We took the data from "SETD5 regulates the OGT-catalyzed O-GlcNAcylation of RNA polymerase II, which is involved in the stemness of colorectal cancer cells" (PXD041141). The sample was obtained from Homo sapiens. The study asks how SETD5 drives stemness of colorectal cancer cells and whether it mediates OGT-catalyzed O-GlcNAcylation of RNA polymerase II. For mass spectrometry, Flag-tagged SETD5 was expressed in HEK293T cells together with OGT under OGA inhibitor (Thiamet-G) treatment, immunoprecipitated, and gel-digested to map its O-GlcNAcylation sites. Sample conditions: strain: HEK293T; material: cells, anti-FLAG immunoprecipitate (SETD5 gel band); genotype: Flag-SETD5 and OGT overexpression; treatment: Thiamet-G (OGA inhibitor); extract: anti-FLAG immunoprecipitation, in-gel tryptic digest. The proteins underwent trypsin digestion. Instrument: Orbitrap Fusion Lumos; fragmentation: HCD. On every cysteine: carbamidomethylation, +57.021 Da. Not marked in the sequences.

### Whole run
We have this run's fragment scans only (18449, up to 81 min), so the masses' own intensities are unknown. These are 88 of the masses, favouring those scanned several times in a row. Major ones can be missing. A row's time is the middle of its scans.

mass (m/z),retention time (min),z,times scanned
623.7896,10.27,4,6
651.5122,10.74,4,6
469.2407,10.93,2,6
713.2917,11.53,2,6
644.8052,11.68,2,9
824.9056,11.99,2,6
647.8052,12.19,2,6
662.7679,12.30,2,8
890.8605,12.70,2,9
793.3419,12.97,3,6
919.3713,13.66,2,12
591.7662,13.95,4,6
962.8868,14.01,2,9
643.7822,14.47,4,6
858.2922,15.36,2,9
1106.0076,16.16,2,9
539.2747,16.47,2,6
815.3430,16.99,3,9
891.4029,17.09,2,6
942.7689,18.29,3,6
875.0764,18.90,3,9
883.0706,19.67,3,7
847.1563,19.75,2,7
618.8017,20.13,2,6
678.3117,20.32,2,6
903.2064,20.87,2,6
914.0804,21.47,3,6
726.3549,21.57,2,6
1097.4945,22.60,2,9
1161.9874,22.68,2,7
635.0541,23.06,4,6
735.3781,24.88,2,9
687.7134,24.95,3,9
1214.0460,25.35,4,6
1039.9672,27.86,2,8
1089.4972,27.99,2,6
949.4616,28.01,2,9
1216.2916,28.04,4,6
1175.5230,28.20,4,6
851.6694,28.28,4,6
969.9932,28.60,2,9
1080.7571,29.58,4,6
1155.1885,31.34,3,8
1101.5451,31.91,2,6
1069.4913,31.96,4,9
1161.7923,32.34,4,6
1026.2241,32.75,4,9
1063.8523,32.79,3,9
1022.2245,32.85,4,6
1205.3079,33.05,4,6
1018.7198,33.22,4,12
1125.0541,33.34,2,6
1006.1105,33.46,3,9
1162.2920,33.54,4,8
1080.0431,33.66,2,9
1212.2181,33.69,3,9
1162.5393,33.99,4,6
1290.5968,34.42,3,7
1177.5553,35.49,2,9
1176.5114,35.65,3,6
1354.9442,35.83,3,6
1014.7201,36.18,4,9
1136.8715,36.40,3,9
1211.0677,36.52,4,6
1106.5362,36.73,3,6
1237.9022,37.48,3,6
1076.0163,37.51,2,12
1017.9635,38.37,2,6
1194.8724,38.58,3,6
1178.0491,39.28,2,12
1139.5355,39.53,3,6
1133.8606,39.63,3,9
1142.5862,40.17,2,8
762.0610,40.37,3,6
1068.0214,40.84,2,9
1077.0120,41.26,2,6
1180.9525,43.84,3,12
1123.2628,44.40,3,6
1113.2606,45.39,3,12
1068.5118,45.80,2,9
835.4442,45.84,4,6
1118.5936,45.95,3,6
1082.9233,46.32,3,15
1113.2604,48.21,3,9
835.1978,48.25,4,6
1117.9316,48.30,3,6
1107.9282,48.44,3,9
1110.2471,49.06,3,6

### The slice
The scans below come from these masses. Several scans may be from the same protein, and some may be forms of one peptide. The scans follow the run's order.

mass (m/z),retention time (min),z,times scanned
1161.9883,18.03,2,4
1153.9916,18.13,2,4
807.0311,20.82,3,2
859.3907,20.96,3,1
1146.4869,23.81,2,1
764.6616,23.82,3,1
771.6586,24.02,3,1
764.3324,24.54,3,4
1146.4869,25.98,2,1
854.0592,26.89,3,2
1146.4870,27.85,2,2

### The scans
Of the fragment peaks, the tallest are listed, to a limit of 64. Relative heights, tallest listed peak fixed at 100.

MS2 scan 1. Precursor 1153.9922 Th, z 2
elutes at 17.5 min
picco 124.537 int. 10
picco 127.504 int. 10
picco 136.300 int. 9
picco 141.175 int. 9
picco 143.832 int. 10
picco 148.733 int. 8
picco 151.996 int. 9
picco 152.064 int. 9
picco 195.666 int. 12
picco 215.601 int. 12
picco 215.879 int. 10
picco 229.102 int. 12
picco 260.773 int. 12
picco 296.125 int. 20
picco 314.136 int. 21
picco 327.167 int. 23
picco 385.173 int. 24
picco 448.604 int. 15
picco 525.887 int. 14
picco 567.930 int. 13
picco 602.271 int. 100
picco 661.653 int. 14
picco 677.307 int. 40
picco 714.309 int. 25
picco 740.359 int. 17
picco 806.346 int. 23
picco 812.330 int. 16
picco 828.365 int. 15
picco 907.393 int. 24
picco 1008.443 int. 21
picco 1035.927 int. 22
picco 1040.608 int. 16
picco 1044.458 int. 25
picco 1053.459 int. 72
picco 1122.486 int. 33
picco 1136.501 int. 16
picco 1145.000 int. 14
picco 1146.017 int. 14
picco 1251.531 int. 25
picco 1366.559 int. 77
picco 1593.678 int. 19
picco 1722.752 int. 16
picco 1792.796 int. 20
Possible peptides: {"NSPSEAQNLDENTTEGW(+15.99)ENR": "70%"}
Source protein: Histone-lysine N-methyltransferase SETD5 (SETD5, Q9C0A6), if the peptide is right
Assignments: 296.125 [internal-PSE-H2O]; 314.136 [internal-PSE]; 385.173 [internal-PSEA]; 602.271 [y4-H2O]; 677.307 [y5]; 714.309 [b7]; 806.346 [y6]; 907.393 [y7]; 1008.443 [y8]; 1044.458 [y18-H2O++]; 1053.459 [y18++]; 1122.486 [y9]; 1145.000 [p-H2O++]; 1251.531 [y10]; 1366.559 [y11]; 1593.678 [y13]; 1792.796 [y15]

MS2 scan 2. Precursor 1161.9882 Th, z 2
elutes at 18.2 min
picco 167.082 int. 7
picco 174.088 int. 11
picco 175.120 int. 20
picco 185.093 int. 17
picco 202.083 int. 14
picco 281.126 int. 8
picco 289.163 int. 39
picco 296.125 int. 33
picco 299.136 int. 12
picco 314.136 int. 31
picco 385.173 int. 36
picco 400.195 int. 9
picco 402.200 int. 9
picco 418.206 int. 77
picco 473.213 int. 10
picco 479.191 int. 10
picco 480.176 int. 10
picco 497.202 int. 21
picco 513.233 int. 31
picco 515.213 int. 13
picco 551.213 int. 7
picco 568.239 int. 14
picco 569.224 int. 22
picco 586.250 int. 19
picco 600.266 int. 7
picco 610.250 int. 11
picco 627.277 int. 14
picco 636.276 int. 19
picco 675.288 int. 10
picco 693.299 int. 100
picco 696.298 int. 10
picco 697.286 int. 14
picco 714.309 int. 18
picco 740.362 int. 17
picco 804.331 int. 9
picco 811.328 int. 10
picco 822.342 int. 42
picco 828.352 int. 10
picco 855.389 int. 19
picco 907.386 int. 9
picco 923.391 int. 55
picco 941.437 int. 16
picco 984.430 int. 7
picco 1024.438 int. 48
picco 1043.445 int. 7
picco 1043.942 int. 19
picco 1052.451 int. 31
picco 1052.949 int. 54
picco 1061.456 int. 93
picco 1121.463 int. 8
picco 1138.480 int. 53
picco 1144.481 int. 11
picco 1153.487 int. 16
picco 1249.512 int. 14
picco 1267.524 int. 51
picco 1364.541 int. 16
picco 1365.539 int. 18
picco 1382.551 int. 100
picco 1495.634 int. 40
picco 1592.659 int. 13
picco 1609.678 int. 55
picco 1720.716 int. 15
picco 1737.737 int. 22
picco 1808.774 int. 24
Possible peptides: {"NSPSEAQNLDENTTEGW(+31.99)ENR": "90%"}
Source protein: Histone-lysine N-methyltransferase SETD5 (SETD5, Q9C0A6)
Assignments: 167.082 [internal-SP-H2O]; 174.088 [a2]; 175.120 [y1]; 185.093 [internal-SP]; 202.083 [b2]; 281.126 [b3-H2O]; 289.163 [y2]; 296.125 [internal-PSE-H2O]; 299.136 [b3]; 314.136 [internal-PSE]; 385.173 [internal-PSEA]; 400.195 [y3-H2O]; 418.206 [y3]; 497.202 [b5-H2O]; 513.233 [internal-PSEAQ]; 515.213 [b5]; 568.239 [b6-H2O]; 569.224 [b6-NH3]; 586.250 [b6]; 627.277 [internal-PSEAQN]; 636.276 [y4]; 675.288 [y5-H2O]; 693.299 [y5]; 696.298 [b7-H2O]; 697.286 [b7-NH3]; 714.309 [b7]; 804.331 [y6-H2O]; 811.328 [b8-NH3]; 822.342 [y6]; 828.352 [b8]; 923.391 [y7]; 941.437 [b9]; 1024.438 [y8]; 1052.451 [y18-H2O++]; 1052.949 [y18-NH3++]; 1061.456 [y18++]; 1121.463 [y9-NH3]; 1138.480 [y9]; 1153.487 [p-NH3++]; 1249.512 [y10-H2O]; 1267.524 [y10]; 1364.541 [y11-H2O]; 1365.539 [y11-H2O iso1]; 1382.551 [y11]; 1495.634 [y12]; 1592.659 [y13-NH3]; 1609.678 [y13]; 1720.716 [y14-NH3]; 1737.737 [y14]; 1808.774 [y15]

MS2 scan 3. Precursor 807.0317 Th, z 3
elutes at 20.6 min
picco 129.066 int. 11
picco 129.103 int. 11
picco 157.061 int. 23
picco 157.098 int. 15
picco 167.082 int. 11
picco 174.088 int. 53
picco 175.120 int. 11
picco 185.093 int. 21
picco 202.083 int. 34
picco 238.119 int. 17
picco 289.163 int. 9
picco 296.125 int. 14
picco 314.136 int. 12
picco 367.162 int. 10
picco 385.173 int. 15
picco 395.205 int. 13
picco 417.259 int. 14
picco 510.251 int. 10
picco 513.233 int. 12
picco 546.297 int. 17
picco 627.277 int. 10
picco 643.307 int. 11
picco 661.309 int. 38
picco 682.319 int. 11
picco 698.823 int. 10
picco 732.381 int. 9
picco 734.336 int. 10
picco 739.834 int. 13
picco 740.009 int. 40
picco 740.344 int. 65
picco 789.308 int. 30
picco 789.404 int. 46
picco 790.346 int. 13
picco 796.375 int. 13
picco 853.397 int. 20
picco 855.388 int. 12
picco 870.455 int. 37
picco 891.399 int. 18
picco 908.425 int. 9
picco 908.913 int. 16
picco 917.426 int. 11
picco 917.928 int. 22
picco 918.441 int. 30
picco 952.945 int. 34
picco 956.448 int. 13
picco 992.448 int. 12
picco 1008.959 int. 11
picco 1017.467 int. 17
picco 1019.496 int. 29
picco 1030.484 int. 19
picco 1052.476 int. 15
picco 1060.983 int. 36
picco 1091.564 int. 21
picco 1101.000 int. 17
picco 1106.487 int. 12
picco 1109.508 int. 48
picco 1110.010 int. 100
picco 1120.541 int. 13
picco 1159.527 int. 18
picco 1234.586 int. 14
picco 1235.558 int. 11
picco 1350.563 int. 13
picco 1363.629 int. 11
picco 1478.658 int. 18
Possible peptides: unknown

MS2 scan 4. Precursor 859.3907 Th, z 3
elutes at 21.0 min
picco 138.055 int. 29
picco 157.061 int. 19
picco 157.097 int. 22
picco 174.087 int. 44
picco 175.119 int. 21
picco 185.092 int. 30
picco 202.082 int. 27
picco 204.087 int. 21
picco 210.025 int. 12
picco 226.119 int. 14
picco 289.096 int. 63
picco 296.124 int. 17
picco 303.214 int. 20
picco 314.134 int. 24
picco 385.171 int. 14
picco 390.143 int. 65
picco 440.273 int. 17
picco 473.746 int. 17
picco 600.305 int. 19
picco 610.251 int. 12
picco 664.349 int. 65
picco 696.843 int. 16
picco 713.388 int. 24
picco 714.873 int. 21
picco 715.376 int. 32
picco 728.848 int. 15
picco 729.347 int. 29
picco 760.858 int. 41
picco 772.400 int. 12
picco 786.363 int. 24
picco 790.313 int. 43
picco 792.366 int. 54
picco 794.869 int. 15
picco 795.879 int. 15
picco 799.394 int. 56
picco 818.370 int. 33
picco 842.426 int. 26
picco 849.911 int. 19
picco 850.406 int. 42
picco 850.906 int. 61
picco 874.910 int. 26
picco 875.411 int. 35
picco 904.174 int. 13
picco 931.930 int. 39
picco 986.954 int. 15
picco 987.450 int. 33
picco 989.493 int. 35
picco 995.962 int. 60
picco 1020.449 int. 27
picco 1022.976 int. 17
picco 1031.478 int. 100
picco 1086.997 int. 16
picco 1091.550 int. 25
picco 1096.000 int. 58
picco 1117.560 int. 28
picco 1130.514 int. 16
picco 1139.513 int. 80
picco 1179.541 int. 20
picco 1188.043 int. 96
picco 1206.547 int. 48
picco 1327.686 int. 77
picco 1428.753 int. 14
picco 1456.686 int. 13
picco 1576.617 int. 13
Relative to scan 2, this peptide measures about 253.19 Da heavier. Shared peaks include scan 2's b2 and y1. Moved by the same mass, divided by the ion's charge: scan 2's y18++ to 1188.043 (y20++ here).
Possible peptides: {"NSPSEAQNLDENTTEGW(+15.99)ENRIR": "65%"}
Source protein: Histone-lysine N-methyltransferase SETD5 (SETD5, Q9C0A6), if the peptide is right
Assignments: 174.087 [a2]; 175.119 [y1]; 202.082 [b2]; 296.124 [internal-PSE-H2O]; 314.134 [internal-PSE]; 385.171 [internal-PSEA]; 473.746 [y7++]; 760.858 [y12++]; 792.366 [y20+++]; 818.370 [y13++]; 874.910 [y14++]; 875.411 [y14++ iso1]; 931.930 [y15++]; 986.954 [y16-H2O++]; 987.450 [y16-NH3++]; 995.962 [y16++]; 1022.976 [y17-NH3++]; 1031.478 [y17++]; 1086.997 [y18-H2O++]; 1096.000 [y18++]; 1130.514 [y19-H2O++]; 1139.513 [y19++]; 1179.541 [y20-NH3++]; 1188.043 [y20++]

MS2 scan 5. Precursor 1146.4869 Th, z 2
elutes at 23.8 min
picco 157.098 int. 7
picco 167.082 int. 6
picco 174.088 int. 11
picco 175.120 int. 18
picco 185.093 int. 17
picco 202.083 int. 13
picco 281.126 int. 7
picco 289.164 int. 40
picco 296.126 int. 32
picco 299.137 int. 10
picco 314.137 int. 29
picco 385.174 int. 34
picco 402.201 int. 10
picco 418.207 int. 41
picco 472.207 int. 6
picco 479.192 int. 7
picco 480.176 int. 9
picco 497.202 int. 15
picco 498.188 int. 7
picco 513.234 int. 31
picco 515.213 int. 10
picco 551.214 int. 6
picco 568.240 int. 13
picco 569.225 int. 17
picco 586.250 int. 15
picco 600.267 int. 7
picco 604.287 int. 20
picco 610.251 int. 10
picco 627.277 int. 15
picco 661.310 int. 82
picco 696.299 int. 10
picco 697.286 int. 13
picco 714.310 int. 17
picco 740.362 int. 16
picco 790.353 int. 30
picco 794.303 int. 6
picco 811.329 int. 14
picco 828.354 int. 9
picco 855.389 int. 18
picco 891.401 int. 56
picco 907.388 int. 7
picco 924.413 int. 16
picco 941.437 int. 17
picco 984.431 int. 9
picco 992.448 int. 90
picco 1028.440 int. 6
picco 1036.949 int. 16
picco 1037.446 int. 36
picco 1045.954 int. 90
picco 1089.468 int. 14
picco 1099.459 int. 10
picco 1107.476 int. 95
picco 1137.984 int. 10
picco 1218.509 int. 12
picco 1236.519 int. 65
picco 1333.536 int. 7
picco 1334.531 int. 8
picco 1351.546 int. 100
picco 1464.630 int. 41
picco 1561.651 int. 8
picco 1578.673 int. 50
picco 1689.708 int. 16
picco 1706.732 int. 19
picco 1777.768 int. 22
Against scan 2, the neutral mass is about 31.00 Da lighter. Recurring here: that scan's b5, b6, b7, b8, b9, y1, y2 and y3. Moved by the same mass: that scan's y9 to 1107.476, y10 to 1236.519, y11 to 1351.546, y12 to 1464.630, y13 to 1578.673.
Possible peptides: {"NSPSEAQNLDEN(+0.98)TTEGWENR": "99%"}
Source protein: Histone-lysine N-methyltransferase SETD5 (SETD5, Q9C0A6)
Assignments: 157.098 [internal-SP-CO]; 167.082 [internal-SP-H2O]; 174.088 [a2]; 175.120 [y1]; 185.093 [internal-SP]; 202.083 [b2]; 281.126 [b3-H2O]; 289.164 [y2]; 296.126 [internal-PSE-H2O]; 299.137 [b3]; 314.137 [internal-PSE]; 385.174 [internal-PSEA]; 418.207 [y3]; 472.207 [internal-NLDE]; 497.202 [b5-H2O]; 498.188 [b5-NH3]; 513.234 [internal-PSEAQ]; 515.213 [b5]; 568.240 [b6-H2O]; 569.225 [b6-NH3]; 586.250 [b6]; 604.287 [y4]; 610.251 [y10-NH3++]; 627.277 [internal-PSEAQN]; 661.310 [y5]; 696.299 [b7-H2O]; 697.286 [b7-NH3]; 714.310 [b7]; 790.353 [y6]; 811.329 [b8-NH3]; 828.354 [b8]; 891.401 [y7]; 924.413 [b9-NH3]; 941.437 [b9]; 992.448 [y8]; 1036.949 [y18-H2O++]; 1037.446 [y18-NH3++]; 1045.954 [y18++]; 1089.468 [y19++]; 1107.476 [y9]; 1137.984 [p-NH3++]; 1218.509 [y10-H2O]; 1236.519 [y10]; 1333.536 [y11-H2O]; 1334.531 [y11-NH3]; 1351.546 [y11]; 1464.630 [y12]; 1561.651 [y13-NH3]; 1578.673 [y13]; 1689.708 [y14-NH3]; 1706.732 [y14]; 1777.768 [y15]

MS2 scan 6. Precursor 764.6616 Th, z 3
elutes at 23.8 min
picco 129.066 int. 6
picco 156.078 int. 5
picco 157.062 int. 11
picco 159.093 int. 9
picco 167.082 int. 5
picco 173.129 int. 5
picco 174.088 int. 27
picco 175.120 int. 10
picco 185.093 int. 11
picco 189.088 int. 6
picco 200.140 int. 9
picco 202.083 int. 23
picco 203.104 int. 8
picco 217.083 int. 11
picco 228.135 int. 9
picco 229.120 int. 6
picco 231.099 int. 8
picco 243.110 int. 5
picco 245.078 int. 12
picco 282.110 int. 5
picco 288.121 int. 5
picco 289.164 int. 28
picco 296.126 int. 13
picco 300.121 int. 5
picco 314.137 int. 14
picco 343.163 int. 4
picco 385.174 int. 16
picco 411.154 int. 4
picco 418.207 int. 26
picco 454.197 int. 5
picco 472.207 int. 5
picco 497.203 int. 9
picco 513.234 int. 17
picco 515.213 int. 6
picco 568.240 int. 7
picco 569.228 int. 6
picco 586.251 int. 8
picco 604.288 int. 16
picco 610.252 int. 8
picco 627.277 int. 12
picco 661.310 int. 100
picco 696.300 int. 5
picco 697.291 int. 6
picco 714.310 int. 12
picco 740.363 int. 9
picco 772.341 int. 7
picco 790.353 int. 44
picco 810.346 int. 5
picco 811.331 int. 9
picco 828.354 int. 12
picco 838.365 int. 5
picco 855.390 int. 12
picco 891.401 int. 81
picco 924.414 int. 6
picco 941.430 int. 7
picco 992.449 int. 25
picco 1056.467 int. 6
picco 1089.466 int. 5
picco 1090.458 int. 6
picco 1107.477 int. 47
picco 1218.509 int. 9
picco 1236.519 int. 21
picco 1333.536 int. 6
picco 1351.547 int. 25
Same neutral mass as scan 5, at another charge and at about the same time. Recurring here: scan 5's y5, y6, y7, y8, y9, y10, y11 and y19++.
Possible peptides: {"NSPSEAQNLDEN(+0.98)TTEGWENR": "99%"}
Source protein: Histone-lysine N-methyltransferase SETD5 (SETD5, Q9C0A6)
Assignments: 159.093 [W immonium]; 167.082 [internal-SP-H2O]; 174.088 [a2]; 175.120 [y1]; 185.093 [internal-SP]; 189.088 [internal-SE-CO]; 200.140 [internal-NL-CO]; 202.083 [b2]; 203.104 [internal-TT]; 217.083 [internal-SE]; 228.135 [internal-NL]; 229.120 [internal-LD]; 231.099 [internal-TE]; 243.110 [internal-QN]; 245.078 [internal-DE]; 282.110 [b3-NH3]; 288.121 [internal-SEA]; 289.164 [y2]; 296.126 [internal-PSE-H2O]; 314.137 [internal-PSE]; 343.163 [internal-NLD]; 385.174 [internal-PSEA]; 418.207 [y3]; 472.207 [internal-NLDE]; 497.203 [b5-H2O]; 513.234 [internal-PSEAQ]; 515.213 [b5]; 568.240 [b6-H2O]; 569.228 [b6-NH3]; 586.251 [b6]; 604.288 [y4]; 610.252 [y10-NH3++]; 627.277 [internal-PSEAQN]; 661.310 [y5]; 696.300 [b7-H2O]; 714.310 [b7]; 772.341 [y6-H2O]; 790.353 [y6]; 810.346 [b8-H2O]; 811.331 [b8-NH3]; 828.354 [b8]; 891.401 [y7]; 924.414 [b9-NH3]; 941.430 [b9]; 992.449 [y8]; 1056.467 [b10]; 1089.466 [y19++]; 1090.458 [y9-NH3]; 1107.477 [y9]; 1218.509 [y10-H2O]; 1236.519 [y10]; 1333.536 [y11-H2O]; 1351.547 [y11]

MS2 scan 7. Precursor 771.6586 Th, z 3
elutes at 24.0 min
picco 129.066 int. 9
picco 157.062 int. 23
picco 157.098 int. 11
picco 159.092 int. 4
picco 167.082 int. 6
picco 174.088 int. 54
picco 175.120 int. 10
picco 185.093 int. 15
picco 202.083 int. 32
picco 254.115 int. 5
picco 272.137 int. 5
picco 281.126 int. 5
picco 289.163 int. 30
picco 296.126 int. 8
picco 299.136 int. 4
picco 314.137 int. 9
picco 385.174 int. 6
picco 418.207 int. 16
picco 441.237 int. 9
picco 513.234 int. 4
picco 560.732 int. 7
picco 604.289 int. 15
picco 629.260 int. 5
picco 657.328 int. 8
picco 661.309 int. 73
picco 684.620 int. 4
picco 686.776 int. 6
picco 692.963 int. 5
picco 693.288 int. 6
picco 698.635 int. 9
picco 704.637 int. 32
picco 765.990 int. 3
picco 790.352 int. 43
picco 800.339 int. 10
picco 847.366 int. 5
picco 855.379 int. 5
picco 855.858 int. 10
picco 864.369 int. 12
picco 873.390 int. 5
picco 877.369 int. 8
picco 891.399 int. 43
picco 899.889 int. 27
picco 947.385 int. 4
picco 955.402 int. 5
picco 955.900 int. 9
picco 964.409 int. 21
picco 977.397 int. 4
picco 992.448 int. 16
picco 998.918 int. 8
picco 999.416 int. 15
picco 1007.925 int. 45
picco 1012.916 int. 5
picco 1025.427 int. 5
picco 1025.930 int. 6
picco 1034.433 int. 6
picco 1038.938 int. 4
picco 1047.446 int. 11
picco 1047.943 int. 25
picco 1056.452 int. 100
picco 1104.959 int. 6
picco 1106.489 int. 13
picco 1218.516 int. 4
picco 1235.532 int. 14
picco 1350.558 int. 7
Against scan 2, this peptide measures about 10.01 Da lighter. Recurring here: that scan's b2, b3, y1, y2 and y3. Shifted by that mass, divided by the ion's charge: that scan's y18++ to 1056.452.
Possible peptides: {"NSPSEAQNLDENTTEGWENR and a sodium ion in place of a proton (+21.982 Da), position not fixed by the fragments": "90%"}
Source protein: Histone-lysine N-methyltransferase SETD5 (SETD5, Q9C0A6)
Assignments: 157.098 [internal-SP-CO]; 159.092 [W immonium]; 167.082 [internal-SP-H2O]; 174.088 [a2]; 175.120 [y1]; 185.093 [internal-SP]; 202.083 [b2]; 272.137 [y2-NH3]; 281.126 [b3-H2O]; 289.163 [y2]; 296.126 [internal-PSE-H2O]; 299.136 [b3]; 314.137 [internal-PSE]; 385.174 [internal-PSEA]; 418.207 [y3]; 513.234 [internal-PSEAQ]; 604.289 [y4]; 661.309 [y5]; 686.776 [y11++]; 704.637 [y18+++]; 765.990 [p-NH3+++]; 790.352 [y6]; 800.339 [y13++]; 855.858 [y14-NH3++]; 864.369 [y14++]; 873.390 [y7-H2O]; 891.399 [y7]; 899.889 [y15++]; 955.402 [y16-H2O++]; 955.900 [y16-NH3++]; 964.409 [y16++]; 992.448 [y8]; 998.918 [y17-H2O++]; 999.416 [y17-NH3++]; 1007.925 [y17++]; 1047.446 [y18-H2O++]; 1047.943 [y18-NH3++]; 1056.452 [y18++]; 1106.489 [y9]; 1218.516 [y10-NH3]; 1235.532 [y10]

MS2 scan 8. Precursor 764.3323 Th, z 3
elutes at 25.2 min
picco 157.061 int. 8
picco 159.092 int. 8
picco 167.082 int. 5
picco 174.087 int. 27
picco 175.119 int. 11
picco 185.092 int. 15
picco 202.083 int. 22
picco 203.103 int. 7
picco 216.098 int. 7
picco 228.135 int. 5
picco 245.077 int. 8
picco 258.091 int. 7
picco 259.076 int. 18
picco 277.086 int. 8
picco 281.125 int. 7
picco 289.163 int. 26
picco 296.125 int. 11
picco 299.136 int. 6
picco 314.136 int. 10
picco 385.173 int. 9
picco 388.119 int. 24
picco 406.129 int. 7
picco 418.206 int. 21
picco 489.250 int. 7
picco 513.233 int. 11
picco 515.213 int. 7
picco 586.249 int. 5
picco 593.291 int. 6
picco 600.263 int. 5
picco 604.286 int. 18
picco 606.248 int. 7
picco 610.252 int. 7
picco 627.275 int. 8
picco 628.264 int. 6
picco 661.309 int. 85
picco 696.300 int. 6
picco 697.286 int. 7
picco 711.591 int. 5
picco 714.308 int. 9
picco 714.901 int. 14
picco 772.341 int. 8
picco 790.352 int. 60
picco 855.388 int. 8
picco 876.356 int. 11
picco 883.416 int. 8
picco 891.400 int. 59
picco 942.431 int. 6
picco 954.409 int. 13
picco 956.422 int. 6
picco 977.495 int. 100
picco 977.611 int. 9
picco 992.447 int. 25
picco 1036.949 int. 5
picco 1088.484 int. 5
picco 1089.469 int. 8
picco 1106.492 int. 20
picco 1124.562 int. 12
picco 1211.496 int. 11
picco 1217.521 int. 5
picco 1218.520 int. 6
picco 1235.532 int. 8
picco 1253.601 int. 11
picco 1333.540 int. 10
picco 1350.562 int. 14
Against scan 5, this peptide measures about 0.98 Da lighter. The peaks in common include that scan's y1, y2, y3, y4, y5, y6, y7 and y8. Shifted by that mass: that scan's y9 to 1106.492, y10 to 1235.532, y11 to 1350.562.
Possible peptides: {"NSPSEAQNLDENTTEGWENR": "99%"}
Source protein: Histone-lysine N-methyltransferase SETD5 (SETD5, Q9C0A6)
Assignments: 159.092 [W immonium]; 167.082 [internal-SP-H2O]; 174.087 [a2]; 175.119 [y1]; 185.092 [internal-SP]; 202.083 [b2]; 203.103 [internal-TT]; 216.098 [internal-NT]; 228.135 [internal-NL]; 245.077 [internal-DE]; 281.125 [b3-H2O]; 289.163 [y2]; 296.125 [internal-PSE-H2O]; 299.136 [b3]; 314.136 [internal-PSE]; 385.173 [internal-PSEA]; 418.206 [y3]; 513.233 [internal-PSEAQ]; 515.213 [b5]; 586.249 [b6]; 604.286 [y4]; 627.275 [internal-PSEAQN]; 661.309 [y5]; 696.300 [b7-H2O]; 697.286 [b7-NH3]; 714.308 [b7]; 772.341 [y6-H2O]; 790.352 [y6]; 891.400 [y7]; 992.447 [y8]; 1036.949 [y18-NH3++]; 1088.484 [y9-H2O]; 1089.469 [y9-NH3]; 1106.492 [y9]; 1217.521 [y10-H2O]; 1218.520 [y10-H2O iso1]; 1235.532 [y10]; 1333.540 [y11-NH3]; 1350.562 [y11]

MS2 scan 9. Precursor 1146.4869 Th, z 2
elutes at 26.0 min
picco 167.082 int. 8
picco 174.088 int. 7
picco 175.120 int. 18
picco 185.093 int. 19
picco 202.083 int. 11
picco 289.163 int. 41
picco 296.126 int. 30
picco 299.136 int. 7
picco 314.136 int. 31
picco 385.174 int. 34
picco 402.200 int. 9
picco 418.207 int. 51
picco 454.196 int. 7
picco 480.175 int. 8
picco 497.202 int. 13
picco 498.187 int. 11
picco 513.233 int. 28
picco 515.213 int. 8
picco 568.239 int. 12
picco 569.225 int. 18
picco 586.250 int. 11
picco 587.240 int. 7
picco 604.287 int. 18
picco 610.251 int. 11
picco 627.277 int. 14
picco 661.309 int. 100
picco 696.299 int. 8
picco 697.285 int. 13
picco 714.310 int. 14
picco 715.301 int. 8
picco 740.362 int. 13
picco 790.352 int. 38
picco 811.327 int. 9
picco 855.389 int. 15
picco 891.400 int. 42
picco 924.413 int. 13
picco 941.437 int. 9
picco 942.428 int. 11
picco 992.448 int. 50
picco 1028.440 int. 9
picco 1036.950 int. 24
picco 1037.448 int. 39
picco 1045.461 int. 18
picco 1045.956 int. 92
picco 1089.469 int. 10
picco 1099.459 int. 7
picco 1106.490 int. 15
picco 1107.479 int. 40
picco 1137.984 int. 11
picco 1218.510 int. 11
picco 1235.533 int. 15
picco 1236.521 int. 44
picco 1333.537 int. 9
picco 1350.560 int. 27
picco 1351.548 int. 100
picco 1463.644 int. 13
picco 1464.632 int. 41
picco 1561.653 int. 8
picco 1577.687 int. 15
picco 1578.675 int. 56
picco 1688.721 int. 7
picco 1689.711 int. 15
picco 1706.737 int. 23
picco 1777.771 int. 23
Same precursor as scan 5, but 2 min later. The peaks in common include scan 5's y10, y11, y12, y13, y14, y15, y18++ and y19++.
Possible peptides: {"NSPSEAQNLDEN(+0.98)TTEGWENR": "98%"}
Source protein: Histone-lysine N-methyltransferase SETD5 (SETD5, Q9C0A6)
Assignments: 167.082 [internal-SP-H2O]; 174.088 [a2]; 175.120 [y1]; 185.093 [internal-SP]; 202.083 [b2]; 289.163 [y2]; 296.126 [internal-PSE-H2O]; 299.136 [b3]; 314.136 [internal-PSE]; 385.174 [internal-PSEA]; 418.207 [y3]; 497.202 [b5-H2O]; 498.187 [b5-NH3]; 513.233 [internal-PSEAQ]; 515.213 [b5]; 568.239 [b6-H2O]; 569.225 [b6-NH3]; 586.250 [b6]; 604.287 [y4]; 610.251 [y10-NH3++]; 627.277 [internal-PSEAQN]; 661.309 [y5]; 696.299 [b7-H2O]; 697.285 [b7-NH3]; 714.310 [b7]; 790.352 [y6]; 811.327 [b8-NH3]; 891.400 [y7]; 924.413 [b9-NH3]; 941.437 [b9]; 992.448 [y8]; 1036.950 [y18-H2O++]; 1037.448 [y18-NH3++]; 1045.956 [y18++]; 1089.469 [y19++]; 1107.479 [y9]; 1137.984 [p-NH3++]; 1218.510 [y10-H2O]; 1236.521 [y10]; 1333.537 [y11-H2O]; 1351.548 [y11]; 1464.632 [y12]; 1561.653 [y13-NH3]; 1578.675 [y13]; 1689.711 [y14-NH3]; 1706.737 [y14]; 1777.771 [y15]

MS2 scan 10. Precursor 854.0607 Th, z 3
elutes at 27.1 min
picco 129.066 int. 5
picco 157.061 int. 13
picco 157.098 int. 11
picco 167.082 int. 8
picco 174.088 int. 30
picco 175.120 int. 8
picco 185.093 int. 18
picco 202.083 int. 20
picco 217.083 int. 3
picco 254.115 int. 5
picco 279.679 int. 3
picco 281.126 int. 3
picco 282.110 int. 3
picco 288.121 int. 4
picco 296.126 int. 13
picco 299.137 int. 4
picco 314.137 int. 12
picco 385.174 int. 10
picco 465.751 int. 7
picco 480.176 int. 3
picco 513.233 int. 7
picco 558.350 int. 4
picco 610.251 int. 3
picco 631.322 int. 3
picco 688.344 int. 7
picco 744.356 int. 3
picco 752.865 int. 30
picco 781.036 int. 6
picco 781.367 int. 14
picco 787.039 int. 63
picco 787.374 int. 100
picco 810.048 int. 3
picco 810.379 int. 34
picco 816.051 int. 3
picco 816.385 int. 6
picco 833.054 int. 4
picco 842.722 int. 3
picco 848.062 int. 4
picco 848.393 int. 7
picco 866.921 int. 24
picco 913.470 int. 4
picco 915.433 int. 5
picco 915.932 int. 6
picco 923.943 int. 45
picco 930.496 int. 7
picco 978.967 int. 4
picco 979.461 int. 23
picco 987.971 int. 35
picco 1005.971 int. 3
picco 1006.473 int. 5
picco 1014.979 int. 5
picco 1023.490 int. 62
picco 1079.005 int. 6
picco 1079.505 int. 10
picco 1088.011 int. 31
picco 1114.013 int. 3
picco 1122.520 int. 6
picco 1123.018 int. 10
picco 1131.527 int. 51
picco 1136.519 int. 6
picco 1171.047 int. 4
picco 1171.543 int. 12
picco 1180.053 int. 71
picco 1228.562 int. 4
Compared with scan 8, this peptide measures about 269.19 Da heavier. Recurring here: that scan's b2, b3 and y1. Shifted by that mass: that scan's y2 to 558.350 (y4 here), y5 to 930.496 (y7 here).
Possible peptides: {"NSPSEAQNLDENTTEGWENRIR": "99%"}
Source protein: Histone-lysine N-methyltransferase SETD5 (SETD5, Q9C0A6)
Assignments: 157.098 [internal-SP-CO]; 167.082 [internal-SP-H2O]; 174.088 [a2]; 175.120 [y1]; 185.093 [internal-SP]; 202.083 [b2]; 217.083 [internal-SE]; 279.679 [y4++]; 281.126 [b3-H2O]; 282.110 [b3-NH3]; 288.121 [internal-SEA]; 296.126 [internal-PSE-H2O]; 299.137 [b3]; 314.137 [internal-PSE]; 385.174 [internal-PSEA]; 465.751 [y7++]; 513.233 [internal-PSEAQ]; 558.350 [y4]; 631.322 [y10++]; 688.344 [y11++]; 744.356 [y12-NH3++]; 752.865 [y12++]; 787.039 [y20+++]; 787.374 [y20+++ iso1]; 810.379 [y13++]; 816.051 [y21+++]; 816.385 [y21+++ iso1]; 848.062 [p-H2O+++]; 848.393 [p-NH3+++]; 866.921 [y14++]; 913.470 [y7-NH3]; 915.433 [y15-NH3++]; 915.932 [y15-NH3++ iso1]; 923.943 [y15++]; 930.496 [y7]; 978.967 [y16-H2O++]; 979.461 [y16-NH3++]; 987.971 [y16++]; 1014.979 [y17-NH3++]; 1023.490 [y17++]; 1079.005 [y18-H2O++]; 1079.505 [y18-NH3++]; 1088.011 [y18++]; 1122.520 [y19-H2O++]; 1123.018 [y19-NH3++]; 1131.527 [y19++]; 1171.047 [y20-H2O++]; 1171.543 [y20-NH3++]; 1180.053 [y20++]

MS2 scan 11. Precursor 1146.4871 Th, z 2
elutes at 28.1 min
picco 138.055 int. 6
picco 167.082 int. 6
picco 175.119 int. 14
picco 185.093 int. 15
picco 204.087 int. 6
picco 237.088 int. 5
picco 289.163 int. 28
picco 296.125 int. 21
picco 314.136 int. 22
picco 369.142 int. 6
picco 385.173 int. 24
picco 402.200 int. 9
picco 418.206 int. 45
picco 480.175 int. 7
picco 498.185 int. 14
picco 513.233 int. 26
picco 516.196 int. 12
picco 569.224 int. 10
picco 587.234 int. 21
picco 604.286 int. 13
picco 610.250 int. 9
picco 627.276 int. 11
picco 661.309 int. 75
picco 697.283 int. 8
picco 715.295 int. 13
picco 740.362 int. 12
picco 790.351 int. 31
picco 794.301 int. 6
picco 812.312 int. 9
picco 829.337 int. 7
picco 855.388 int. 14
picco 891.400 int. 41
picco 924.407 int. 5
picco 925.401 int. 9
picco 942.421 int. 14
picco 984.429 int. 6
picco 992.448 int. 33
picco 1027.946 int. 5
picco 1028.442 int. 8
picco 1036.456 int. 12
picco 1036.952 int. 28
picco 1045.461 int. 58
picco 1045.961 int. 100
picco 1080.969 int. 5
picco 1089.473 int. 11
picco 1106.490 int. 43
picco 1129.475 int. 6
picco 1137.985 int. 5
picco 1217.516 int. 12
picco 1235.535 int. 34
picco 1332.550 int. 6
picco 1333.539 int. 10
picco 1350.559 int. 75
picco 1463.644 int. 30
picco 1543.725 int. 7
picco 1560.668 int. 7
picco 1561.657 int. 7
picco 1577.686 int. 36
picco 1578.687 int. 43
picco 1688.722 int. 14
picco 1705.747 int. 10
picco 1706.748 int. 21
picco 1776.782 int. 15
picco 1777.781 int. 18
The same precursor as scan 5, but 4 min later. A modification may sit on another residue here, which would move the fragments between the two sites. Shared peaks include that scan's y1, y2, y3, y4, y5, y6, y7 and y8.
Possible peptides: {"N(+0.98)SPSEAQNLDENTTEGWENR": "99%"}
Source protein: Histone-lysine N-methyltransferase SETD5 (SETD5, Q9C0A6)
Assignments: 167.082 [internal-SP-H2O]; 175.119 [y1]; 185.093 [internal-SP]; 289.163 [y2]; 296.125 [internal-PSE-H2O]; 314.136 [internal-PSE]; 369.142 [b4-H2O]; 385.173 [internal-PSEA]; 418.206 [y3]; 498.185 [b5-H2O]; 513.233 [internal-PSEAQ]; 516.196 [b5]; 569.224 [b6-H2O]; 587.234 [b6]; 604.286 [y4]; 627.276 [internal-PSEAQN]; 661.309 [y5]; 697.283 [b7-H2O]; 715.295 [b7]; 790.351 [y6]; 812.312 [b8-NH3]; 829.337 [b8]; 891.400 [y7]; 924.407 [b9-H2O]; 925.401 [b9-NH3]; 942.421 [b9]; 992.448 [y8]; 1036.456 [y18-H2O++]; 1036.952 [y18-NH3++]; 1045.461 [y18++]; 1045.961 [y18++ iso1]; 1089.473 [y9-NH3]; 1106.490 [y9]; 1137.985 [p-NH3++]; 1217.516 [y10-H2O]; 1235.535 [y10]; 1332.550 [y11-H2O]; 1333.539 [y11-NH3]; 1350.559 [y11]; 1463.644 [y12]; 1560.668 [y13-NH3]; 1577.686 [y13]; 1578.687 [y13 iso1]; 1688.722 [y14-NH3]; 1705.747 [y14]; 1776.782 [y15]; 1777.781 [y15 iso1]

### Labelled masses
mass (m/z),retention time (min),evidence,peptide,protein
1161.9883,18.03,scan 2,NSPSEAQNLDENTTEGW(+31.99)ENR,SETD5
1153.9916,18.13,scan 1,NSPSEAQNLDENTTEGW(+15.99)ENR (uncertain),"SETD5, if the peptide is right"
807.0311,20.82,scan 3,unknown,-
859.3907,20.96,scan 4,NSPSEAQNLDENTTEGW(+15.99)ENRIR (uncertain),"SETD5, if the peptide is right"
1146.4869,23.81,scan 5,NSPSEAQNLDEN(+0.98)TTEGWENR,SETD5
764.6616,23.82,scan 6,NSPSEAQNLDEN(+0.98)TTEGWENR,SETD5
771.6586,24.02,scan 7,NSPSEAQNLDENTTEGWENR with a sodium ion in place of a proton (+21.982 Da) (unlocalised),SETD5
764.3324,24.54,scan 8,NSPSEAQNLDENTTEGWENR,SETD5
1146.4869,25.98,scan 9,NSPSEAQNLDEN(+0.98)TTEGWENR,SETD5
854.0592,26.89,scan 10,NSPSEAQNLDENTTEGWENRIR,SETD5
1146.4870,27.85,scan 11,N(+0.98)SPSEAQNLDENTTEGWENR,SETD5

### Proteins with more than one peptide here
- Scans 2, 5, 6, 7, 8, 9, 10 and 11: 2 peptides of Histone-lysine N-methyltransferase SETD5 (SETD5, Q9C0A6). These scans cover residues 190-211 of its 1442 residues. Scans 1 and 4 may belong here too.